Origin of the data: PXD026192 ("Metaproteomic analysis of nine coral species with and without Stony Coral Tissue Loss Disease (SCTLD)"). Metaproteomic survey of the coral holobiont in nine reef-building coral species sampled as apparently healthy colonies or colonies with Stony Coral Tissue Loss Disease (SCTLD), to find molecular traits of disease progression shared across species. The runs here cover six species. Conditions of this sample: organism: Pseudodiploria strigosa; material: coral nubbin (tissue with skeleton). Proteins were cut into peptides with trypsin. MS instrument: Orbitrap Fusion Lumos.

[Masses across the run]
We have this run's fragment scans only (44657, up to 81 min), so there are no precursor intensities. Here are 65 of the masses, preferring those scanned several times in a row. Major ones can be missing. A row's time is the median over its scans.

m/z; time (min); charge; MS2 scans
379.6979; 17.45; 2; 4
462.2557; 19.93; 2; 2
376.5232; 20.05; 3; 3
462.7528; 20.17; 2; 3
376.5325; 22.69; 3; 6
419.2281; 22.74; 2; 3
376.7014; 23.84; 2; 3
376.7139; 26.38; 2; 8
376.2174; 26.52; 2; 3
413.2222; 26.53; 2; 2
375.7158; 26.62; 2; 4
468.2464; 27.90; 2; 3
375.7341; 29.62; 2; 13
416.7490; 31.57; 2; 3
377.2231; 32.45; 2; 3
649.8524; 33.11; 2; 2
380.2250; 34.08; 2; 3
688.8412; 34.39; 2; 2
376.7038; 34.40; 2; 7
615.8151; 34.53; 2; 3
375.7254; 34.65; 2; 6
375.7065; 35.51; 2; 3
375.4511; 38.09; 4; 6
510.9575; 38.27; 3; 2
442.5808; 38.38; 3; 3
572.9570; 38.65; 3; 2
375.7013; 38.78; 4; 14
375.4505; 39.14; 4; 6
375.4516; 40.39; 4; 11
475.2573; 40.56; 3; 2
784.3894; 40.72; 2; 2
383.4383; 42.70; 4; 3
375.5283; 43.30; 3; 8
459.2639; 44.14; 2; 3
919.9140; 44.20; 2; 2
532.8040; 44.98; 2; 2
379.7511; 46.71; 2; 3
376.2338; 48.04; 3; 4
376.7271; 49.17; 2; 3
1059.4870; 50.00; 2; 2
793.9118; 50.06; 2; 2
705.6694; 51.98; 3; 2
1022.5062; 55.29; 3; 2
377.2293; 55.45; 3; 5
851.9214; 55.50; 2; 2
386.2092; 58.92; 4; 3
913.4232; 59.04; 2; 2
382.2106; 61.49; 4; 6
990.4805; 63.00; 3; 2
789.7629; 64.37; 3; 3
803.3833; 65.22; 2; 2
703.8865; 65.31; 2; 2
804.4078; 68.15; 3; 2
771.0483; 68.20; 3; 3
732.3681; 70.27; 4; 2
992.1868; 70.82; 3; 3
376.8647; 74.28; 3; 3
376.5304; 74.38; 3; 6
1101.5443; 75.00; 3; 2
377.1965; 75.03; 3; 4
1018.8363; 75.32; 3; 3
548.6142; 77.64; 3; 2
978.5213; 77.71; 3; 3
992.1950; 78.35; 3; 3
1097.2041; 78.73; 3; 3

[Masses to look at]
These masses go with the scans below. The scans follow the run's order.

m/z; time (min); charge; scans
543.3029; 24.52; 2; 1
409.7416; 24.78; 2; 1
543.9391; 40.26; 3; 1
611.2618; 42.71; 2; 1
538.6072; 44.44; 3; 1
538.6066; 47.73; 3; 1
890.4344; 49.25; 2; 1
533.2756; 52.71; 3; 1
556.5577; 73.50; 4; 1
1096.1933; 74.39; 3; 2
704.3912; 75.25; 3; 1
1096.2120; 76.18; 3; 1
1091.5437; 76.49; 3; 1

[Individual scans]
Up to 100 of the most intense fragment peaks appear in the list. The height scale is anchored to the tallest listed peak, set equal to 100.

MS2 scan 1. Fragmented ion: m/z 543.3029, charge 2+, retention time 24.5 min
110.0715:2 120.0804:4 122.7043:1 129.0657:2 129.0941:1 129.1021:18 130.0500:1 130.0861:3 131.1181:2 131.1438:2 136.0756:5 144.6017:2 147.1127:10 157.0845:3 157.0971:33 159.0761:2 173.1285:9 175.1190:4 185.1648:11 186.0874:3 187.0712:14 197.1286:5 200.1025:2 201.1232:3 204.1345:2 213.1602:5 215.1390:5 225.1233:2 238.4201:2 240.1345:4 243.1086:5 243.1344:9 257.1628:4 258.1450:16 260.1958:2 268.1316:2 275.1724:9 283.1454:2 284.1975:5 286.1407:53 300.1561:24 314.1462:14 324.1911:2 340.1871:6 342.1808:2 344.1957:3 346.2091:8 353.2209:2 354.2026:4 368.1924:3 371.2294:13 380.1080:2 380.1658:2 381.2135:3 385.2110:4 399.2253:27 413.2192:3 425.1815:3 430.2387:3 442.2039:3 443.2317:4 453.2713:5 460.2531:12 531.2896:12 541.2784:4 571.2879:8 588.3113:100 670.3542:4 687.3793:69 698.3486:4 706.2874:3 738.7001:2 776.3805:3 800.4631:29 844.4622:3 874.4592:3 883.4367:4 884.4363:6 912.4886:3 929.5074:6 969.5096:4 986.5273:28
Putative peptide: GVELVGAGLDR (confident, 98%)
Peak labels: internal-GA = 129.0657 | a2 = 129.1021 | b2 = 157.0971 | y1 = 175.1190 | internal-LV-CO = 185.1648 | internal-GAG = 186.0874 | internal-LV = 213.1602 | internal-EL-CO = 215.1390 | internal-EL-H2O = 225.1233 | internal-EL = 243.1344 | a3 = 258.1450 | b3-H2O = 268.1316 | b3 = 286.1407 | y7++ = 344.1957 | a4 = 371.2294 | b4-H2O = 381.2135 | b4 = 399.2253 | y4 = 460.2531 | y5 = 531.2896 | y6-NH3 = 571.2879 | y6 = 588.3113 | y7-NH3 = 670.3542 | y7 = 687.3793 | y8 = 800.4631 | y9-NH3 = 912.4886 | y9 = 929.5074

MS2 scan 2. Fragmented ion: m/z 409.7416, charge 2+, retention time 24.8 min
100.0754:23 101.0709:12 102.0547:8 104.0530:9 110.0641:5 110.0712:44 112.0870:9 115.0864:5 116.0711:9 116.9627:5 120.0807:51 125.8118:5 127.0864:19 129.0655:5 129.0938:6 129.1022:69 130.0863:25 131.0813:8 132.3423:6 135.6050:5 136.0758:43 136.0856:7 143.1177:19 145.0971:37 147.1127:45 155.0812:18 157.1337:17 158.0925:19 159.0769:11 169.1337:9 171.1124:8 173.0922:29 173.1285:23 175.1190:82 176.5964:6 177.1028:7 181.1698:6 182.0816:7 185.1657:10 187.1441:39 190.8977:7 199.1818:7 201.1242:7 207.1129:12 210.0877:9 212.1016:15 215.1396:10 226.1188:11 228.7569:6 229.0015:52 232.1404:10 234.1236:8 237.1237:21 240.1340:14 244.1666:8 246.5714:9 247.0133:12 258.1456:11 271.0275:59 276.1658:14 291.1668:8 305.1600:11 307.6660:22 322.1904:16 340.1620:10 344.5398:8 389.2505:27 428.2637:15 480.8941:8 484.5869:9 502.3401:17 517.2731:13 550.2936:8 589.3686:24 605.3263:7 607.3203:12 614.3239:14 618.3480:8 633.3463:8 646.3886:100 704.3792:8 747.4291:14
Putative peptide: ATGSLLTR (confident, 99%)
Peak labels: imm(R-NH3) = 112.0870 | a2 = 145.0971 | b2-H2O = 155.0812 | y1-NH3 = 158.0925 | b2 = 173.0922 | y1 = 175.1190 | b3-H2O = 212.1016 | internal-GSL-H2O = 240.1340 | internal-GSL = 258.1456 | y2 = 276.1658 | y3 = 389.2505 | y4 = 502.3401 | y5 = 589.3686 | y6 = 646.3886 | y7 = 747.4291

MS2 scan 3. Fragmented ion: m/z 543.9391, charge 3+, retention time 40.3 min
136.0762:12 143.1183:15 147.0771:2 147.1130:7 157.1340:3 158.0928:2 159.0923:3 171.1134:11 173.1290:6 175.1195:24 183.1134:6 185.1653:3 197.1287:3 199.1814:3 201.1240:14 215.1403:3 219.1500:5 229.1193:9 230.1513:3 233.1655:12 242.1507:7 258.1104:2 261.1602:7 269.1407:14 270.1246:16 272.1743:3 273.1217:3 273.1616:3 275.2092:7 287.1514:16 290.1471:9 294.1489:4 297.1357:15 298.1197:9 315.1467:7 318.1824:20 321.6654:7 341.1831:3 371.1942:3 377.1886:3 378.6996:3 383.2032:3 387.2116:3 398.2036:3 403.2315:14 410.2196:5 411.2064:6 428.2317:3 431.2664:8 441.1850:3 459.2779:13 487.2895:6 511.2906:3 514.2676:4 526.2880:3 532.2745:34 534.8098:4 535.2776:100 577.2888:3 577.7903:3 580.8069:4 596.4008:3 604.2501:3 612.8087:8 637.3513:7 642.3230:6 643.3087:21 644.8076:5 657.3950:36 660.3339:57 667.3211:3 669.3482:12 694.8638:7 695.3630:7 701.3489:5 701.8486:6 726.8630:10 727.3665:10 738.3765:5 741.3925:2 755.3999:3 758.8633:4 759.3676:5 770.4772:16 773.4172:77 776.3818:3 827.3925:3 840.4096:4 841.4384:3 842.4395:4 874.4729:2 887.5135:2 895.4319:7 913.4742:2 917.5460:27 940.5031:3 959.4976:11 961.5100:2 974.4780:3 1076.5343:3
Putative peptide: LDLAGRDLTAYM(ox)M(ox)K (probable, 90%)
Peak labels: imm(Y) = 136.0762 | y1 = 147.1130 | a2 = 201.1240 | b2 = 229.1193 | y2-CH4SO = 230.1513 | y2 = 294.1489 | y3-CH4SO = 377.1886 | y3 = 441.1850 | y4 = 604.2501 | y11-CH4SO++ = 612.8087 | y11++ = 644.8076 | y12-CH4SO++ = 669.3482 | y12++ = 701.3489 | y12++ 13C = 701.8486 | y13-CH4SO++ = 726.8630 | y13-CH4SO++ 13C = 727.3665 | b7 = 741.3925 | y13++ = 758.8633 | y13++ 13C = 759.3676

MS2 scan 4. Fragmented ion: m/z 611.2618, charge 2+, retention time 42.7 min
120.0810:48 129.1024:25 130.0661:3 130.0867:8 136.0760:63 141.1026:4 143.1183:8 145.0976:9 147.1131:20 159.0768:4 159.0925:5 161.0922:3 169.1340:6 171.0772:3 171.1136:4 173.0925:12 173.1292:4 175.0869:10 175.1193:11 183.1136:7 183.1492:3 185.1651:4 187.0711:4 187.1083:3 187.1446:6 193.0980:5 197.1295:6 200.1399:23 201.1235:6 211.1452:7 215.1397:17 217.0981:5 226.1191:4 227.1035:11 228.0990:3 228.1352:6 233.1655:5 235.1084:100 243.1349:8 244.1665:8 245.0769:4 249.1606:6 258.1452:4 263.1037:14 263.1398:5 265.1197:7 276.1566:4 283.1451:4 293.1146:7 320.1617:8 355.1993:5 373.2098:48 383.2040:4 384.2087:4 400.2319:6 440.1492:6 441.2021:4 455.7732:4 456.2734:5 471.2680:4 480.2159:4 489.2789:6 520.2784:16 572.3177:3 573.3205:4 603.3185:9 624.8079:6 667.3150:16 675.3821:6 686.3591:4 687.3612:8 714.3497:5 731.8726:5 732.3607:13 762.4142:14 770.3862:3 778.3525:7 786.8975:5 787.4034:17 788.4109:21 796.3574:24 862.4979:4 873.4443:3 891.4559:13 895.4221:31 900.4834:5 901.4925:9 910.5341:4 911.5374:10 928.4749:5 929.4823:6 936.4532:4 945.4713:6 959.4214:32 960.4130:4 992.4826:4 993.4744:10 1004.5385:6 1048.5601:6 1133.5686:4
Putative peptide: DFYEMYPEK (confident, 99%)
Peak labels: imm(F) = 120.0810 | y1-H2O = 129.1024 | y1-NH3 = 130.0867 | imm(Y) = 136.0760 | y1 = 147.1131 | a2 = 235.1084 | y2-H2O = 258.1452 | b2 = 263.1037 | y2 = 276.1566 | y3-H2O = 355.1993 | y3 = 373.2098 | y7++ = 480.2159 | y5 = 667.3150 | y6-H2O = 778.3525 | y6 = 796.3574 | y7 = 959.4214

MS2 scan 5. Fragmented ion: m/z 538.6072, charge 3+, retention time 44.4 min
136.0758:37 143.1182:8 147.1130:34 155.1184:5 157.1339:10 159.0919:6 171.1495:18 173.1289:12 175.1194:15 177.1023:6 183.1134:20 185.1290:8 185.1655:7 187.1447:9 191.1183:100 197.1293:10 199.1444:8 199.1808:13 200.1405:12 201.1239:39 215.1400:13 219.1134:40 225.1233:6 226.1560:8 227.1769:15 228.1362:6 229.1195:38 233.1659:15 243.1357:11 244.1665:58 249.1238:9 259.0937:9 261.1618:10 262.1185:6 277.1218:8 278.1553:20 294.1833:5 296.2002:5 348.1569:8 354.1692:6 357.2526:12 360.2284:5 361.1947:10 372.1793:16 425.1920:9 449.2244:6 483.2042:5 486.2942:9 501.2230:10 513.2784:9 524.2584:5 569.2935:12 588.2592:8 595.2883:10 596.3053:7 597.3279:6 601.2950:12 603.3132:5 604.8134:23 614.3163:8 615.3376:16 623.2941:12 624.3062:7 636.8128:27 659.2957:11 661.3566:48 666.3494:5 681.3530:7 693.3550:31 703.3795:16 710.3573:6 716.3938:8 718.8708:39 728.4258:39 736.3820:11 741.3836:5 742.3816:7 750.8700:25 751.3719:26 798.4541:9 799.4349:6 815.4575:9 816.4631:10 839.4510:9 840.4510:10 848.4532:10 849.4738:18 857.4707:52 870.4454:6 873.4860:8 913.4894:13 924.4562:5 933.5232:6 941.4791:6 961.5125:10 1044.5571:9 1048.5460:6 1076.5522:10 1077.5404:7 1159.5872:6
Against scan 3, this peptide measures about 16.00 Da lighter. The peaks in common include that scan's b2 and y1. Shifted by that mass, divided by the ion's charge: scan 3's y2 to 278.1553, y3 to 425.1920, y4 to 588.2592, y11++ to 636.8128, y12++ to 693.3550.
Putative peptide: LDLAGRDLTAYM(ox)MK (probable, 95%)
Peak labels: imm(Y) = 136.0758 | y1 = 147.1130 | a2 = 201.1239 | b2 = 229.1195 | y2 = 278.1553 | y3-CH4SO = 361.1947 | y3 = 425.1920 | y4-CH4SO = 524.2584 | y10-CH4SO++ = 569.2935 | y4 = 588.2592 | y10++ = 601.2950 | y11-CH4SO++ = 604.8134 | y11++ = 636.8128 | y5 = 659.2957 | y12-CH4SO++ = 661.3566 | y12++ = 693.3550 | y13-CH4SO++ = 718.8708 | y13++ = 750.8700 | y13++ 13C = 751.3719 | y8-CH4SO = 924.4562

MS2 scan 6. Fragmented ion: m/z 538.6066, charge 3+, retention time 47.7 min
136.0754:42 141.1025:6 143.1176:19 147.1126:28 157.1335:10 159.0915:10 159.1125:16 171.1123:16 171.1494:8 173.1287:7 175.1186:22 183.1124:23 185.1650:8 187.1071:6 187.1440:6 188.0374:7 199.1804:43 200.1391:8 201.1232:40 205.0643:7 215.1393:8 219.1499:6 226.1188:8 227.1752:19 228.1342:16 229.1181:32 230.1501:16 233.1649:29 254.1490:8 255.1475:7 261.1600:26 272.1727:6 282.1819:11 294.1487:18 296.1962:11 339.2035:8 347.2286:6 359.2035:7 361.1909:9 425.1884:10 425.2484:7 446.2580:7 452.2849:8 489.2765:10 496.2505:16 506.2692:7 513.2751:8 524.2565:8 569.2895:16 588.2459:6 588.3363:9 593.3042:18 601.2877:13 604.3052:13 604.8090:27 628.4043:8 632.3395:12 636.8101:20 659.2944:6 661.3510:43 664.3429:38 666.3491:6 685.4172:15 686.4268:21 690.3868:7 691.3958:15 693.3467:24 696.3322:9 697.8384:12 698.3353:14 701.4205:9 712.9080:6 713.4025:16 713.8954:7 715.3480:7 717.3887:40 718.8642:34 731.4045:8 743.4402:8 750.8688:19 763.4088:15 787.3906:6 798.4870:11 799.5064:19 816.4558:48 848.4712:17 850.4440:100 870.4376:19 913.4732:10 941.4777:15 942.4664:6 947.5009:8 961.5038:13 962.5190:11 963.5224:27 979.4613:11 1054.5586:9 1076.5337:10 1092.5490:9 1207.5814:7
Same precursor as scan 5, but 3 min later. A modification may sit on another residue here, which would move the fragments between the two sites. Recurring here: scan 5's y1, y3, y4, y5, y10++, y11++, y12++ and y13++.
Putative peptide: LDLAGRDLTAYMM(ox)K (probable, 95%)
Peak labels: imm(Y) = 136.0754 | y1 = 147.1126 | a2 = 201.1232 | b2 = 229.1181 | y2-CH4SO = 230.1501 | y2 = 294.1487 | y3-CH4SO = 361.1909 | y3 = 425.1884 | y4-CH4SO = 524.2565 | y10-CH4SO++ = 569.2895 | y4 = 588.2459 | y10++ = 601.2877 | y11-CH4SO++ = 604.8090 | y11++ = 636.8101 | y5 = 659.2944 | y12-CH4SO++ = 661.3510 | y12++ = 693.3467 | y13-CH4SO++ = 718.8642 | y13++ = 750.8688

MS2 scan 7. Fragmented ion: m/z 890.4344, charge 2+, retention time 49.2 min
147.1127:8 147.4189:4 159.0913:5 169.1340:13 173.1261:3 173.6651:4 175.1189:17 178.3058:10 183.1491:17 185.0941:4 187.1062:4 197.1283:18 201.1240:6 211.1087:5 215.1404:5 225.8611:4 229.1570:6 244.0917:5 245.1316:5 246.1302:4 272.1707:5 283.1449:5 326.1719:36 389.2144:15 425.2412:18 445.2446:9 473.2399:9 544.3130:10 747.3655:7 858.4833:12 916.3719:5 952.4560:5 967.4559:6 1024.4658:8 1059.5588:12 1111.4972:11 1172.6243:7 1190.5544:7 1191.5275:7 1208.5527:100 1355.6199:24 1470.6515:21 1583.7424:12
Putative peptide: VPIDFPSGGYSGVDVDR (confident, 99%)
Peak labels: a2 = 169.1340 | y1 = 175.1189 | internal-PS = 185.0941 | b2 = 197.1283 | internal-PID = 326.1719 | y3 = 389.2144 | b4 = 425.2412 | internal-PIDF = 473.2399 | y7 = 747.3655 | y9 = 967.4559 | y10 = 1024.4658 | y11 = 1111.4972 | y12-H2O = 1190.5544 | y12-NH3 = 1191.5275 | y12 = 1208.5527 | y13 = 1355.6199 | y14 = 1470.6515 | y15 = 1583.7424

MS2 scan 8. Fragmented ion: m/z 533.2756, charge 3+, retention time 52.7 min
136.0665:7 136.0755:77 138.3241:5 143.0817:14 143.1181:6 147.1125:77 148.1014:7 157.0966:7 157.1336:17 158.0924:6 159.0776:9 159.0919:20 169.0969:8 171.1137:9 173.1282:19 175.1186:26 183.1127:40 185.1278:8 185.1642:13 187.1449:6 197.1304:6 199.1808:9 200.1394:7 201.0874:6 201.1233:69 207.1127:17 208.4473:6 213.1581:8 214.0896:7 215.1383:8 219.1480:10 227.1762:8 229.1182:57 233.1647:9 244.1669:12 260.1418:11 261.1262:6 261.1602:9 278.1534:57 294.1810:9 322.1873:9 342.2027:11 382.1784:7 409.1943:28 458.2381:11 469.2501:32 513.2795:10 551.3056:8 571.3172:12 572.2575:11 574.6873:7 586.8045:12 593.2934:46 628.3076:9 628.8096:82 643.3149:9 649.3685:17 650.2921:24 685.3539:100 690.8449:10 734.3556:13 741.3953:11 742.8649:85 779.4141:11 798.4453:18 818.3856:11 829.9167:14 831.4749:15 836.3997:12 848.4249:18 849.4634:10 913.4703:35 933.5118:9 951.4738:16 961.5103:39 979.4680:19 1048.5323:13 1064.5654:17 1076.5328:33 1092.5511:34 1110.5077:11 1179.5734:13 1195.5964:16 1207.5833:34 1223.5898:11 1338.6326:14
Relative to scan 6, the neutral mass is about 15.99 Da lighter. Recurring here: scan 6's b2 and y1. Shifted by that mass, divided by the ion's charge: scan 6's y2 to 278.1534, y3 to 409.1943, y4 to 572.2575, y10++ to 593.2934, y11++ to 628.8096.
Putative peptide: LDLAGRDLTAYMMK (confident, 99%)
Peak labels: imm(Y) = 136.0755 | y1 = 147.1125 | internal-LA-CO = 157.1336 | internal-LA = 185.1278 | internal-LT-CO = 187.1449 | internal-LT-H2O = 197.1304 | a2 = 201.1233 | internal-LT = 215.1383 | b2 = 229.1182 | y2-H2O = 260.1418 | y2-NH3 = 261.1262 | y2 = 278.1534 | b3 = 342.2027 | y3 = 409.1943 | y4 = 572.2575 | b11-NH3++ = 586.8045 | y10++ = 593.2934 | y11++ = 628.8096 | y12++ = 685.3539 | y13-NH3++ = 734.3556 | b7 = 741.3953 | y13++ = 742.8649

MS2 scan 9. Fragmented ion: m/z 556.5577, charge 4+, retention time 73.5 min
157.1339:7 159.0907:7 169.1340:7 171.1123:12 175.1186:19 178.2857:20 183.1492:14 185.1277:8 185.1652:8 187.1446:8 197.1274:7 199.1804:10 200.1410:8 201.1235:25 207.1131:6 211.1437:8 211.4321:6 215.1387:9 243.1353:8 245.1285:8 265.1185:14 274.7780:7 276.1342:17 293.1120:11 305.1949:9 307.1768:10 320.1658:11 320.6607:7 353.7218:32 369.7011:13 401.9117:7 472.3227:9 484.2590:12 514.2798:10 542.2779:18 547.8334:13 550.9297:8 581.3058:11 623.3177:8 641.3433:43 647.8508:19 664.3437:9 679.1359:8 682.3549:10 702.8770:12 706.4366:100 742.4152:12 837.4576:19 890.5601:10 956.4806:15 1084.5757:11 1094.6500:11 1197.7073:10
Putative peptide: GVTHFVPVYEGFALPHAILR (confident, 99%)
Peak labels: internal-AL-CO = 157.1339 | internal-VP-CO = 169.1340 | y1 = 175.1186 | internal-LP-CO = 183.1492 | internal-AL = 185.1277 | internal-VP = 197.1274 | internal-VT = 201.1235 | internal-LP = 211.1437 | internal-YE-CO = 265.1185 | internal-GFA = 276.1342 | internal-YE = 293.1120 | y5++ = 305.1949 | y6++ = 353.7218 | b7++ = 369.7011 | y4 = 472.3227 | a5 = 514.2798 | b5 = 542.2779 | y10++ = 547.8334 | b6 = 641.3433 | y6 = 706.4366 | b8 = 837.4576 | y8 = 890.5601 | y10 = 1094.6500

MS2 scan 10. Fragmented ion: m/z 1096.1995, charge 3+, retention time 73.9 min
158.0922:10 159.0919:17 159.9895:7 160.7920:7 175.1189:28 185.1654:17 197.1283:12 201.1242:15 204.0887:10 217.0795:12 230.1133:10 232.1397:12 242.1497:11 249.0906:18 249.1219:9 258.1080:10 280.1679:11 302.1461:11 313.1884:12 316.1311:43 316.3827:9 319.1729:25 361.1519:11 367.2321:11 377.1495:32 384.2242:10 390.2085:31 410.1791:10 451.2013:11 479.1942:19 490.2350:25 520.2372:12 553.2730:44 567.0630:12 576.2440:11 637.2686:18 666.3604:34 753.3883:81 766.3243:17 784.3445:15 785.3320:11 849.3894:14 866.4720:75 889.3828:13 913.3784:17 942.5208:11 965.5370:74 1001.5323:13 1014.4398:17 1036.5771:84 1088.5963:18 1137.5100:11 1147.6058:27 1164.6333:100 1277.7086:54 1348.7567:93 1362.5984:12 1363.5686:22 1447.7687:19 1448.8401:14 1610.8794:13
Putative peptide: M(ox)TQIMFETFTMPAMYVAIQAVLSLYASGR (possible, 45%); M(ox)TQIMFESFNMPAMYVAIQAVLSLYASGR via the M+1 peak (possible, 40%)
Peak labels for the first candidate: y1-NH3 = 158.0922 | y1 = 175.1189 | internal-LS = 201.1242 | internal-TQ = 230.1133 | y2 = 232.1397 | internal-QI = 242.1497 | b2 = 249.0906 | internal-TF = 249.1219 | y3-NH3 = 302.1461 | internal-AIQ = 313.1884 | y3 = 319.1729 | b3 = 377.1495 | internal-AIQA = 384.2242 | y4 = 390.2085 | b4 = 490.2350 | y5 = 553.2730 | y6 = 666.3604 | y7 = 753.3883 | y8 = 866.4720 | y9 = 965.5370 | y10 = 1036.5771 | y11-NH3 = 1147.6058 | y11 = 1164.6333 | y12 = 1277.7086 | y13 = 1348.7567 | y15 = 1610.8794

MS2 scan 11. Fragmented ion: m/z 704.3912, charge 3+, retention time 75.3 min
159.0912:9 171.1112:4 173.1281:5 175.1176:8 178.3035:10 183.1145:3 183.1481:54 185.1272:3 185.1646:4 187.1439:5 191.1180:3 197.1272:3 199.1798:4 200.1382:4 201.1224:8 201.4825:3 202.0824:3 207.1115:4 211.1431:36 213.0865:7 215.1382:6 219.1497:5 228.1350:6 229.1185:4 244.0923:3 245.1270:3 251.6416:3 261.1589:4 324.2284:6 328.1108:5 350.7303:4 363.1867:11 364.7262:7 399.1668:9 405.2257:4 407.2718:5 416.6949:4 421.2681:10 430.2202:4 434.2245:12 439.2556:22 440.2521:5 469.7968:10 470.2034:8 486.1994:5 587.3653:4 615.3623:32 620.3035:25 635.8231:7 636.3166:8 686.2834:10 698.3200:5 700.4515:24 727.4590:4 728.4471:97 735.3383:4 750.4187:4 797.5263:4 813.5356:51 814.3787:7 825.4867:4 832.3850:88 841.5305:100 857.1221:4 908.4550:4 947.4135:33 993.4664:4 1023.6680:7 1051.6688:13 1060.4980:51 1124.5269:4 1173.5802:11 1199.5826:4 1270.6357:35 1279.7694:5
Putative peptide: no confident match

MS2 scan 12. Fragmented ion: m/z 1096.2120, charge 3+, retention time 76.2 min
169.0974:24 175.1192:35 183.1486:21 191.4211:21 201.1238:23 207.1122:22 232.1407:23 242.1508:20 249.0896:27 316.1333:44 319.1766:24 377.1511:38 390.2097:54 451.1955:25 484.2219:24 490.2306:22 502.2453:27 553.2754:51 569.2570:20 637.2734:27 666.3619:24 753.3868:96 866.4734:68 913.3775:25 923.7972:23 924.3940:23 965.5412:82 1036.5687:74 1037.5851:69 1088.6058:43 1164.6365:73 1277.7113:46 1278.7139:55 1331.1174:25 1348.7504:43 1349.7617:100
Putative peptide: M(ox)TQIMFETFTMPAMYVAIQAVLSLYASGR (probable, 95%)
Peak labels: internal-PA = 169.0974 | y1 = 175.1192 | internal-LS = 201.1238 | y2 = 232.1407 | internal-QI = 242.1508 | b2 = 249.0896 | y3 = 319.1766 | b3 = 377.1511 | y4 = 390.2097 | b4 = 490.2306 | y5 = 553.2754 | y6 = 666.3619 | y7 = 753.3868 | y8 = 866.4734 | y9 = 965.5412 | y10 = 1036.5687 | y11 = 1164.6365 | y12 = 1277.7113 | y12 13C = 1278.7139 | y13 = 1348.7504

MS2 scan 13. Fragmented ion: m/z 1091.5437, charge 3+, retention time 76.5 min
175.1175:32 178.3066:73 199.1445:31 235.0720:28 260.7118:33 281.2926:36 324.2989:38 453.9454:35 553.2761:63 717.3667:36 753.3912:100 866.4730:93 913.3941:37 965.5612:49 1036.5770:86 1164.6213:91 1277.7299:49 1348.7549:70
Putative peptide: MTQIMFETFTMPAMYVAIQAVLSLYASGR via the M+2 peak (possible, 50%); M(ox)TQIMFETFSMPAMYVAIQAVLSLYASGR (unlikely, 35%)
Peak labels for the first candidate: y1 = 175.1175 | y5 = 553.2761 | y7 = 753.3912 | y8 = 866.4730 | y10 = 1036.5770 | y11 = 1164.6213 | y12 = 1277.7299 | y13 = 1348.7549

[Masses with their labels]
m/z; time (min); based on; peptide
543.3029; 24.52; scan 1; GVELVGAGLDR
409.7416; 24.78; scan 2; ATGSLLTR
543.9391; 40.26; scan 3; LDLAGRDLTAYM(ox)M(ox)K
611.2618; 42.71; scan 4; DFYEMYPEK
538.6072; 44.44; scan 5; LDLAGRDLTAYM(ox)MK
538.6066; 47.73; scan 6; LDLAGRDLTAYMM(ox)K
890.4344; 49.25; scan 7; VPIDFPSGGYSGVDVDR
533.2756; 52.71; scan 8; LDLAGRDLTAYMMK
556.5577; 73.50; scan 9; GVTHFVPVYEGFALPHAILR
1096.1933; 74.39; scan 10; M(ox)TQIMFETFTMPAMYVAIQAVLSLYASGR (only a guess)
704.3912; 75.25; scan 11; not assigned
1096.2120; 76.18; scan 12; M(ox)TQIMFETFTMPAMYVAIQAVLSLYASGR
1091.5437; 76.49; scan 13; MTQIMFETFTMPAMYVAIQAVLSLYASGR via the M+2 peak (only a guess)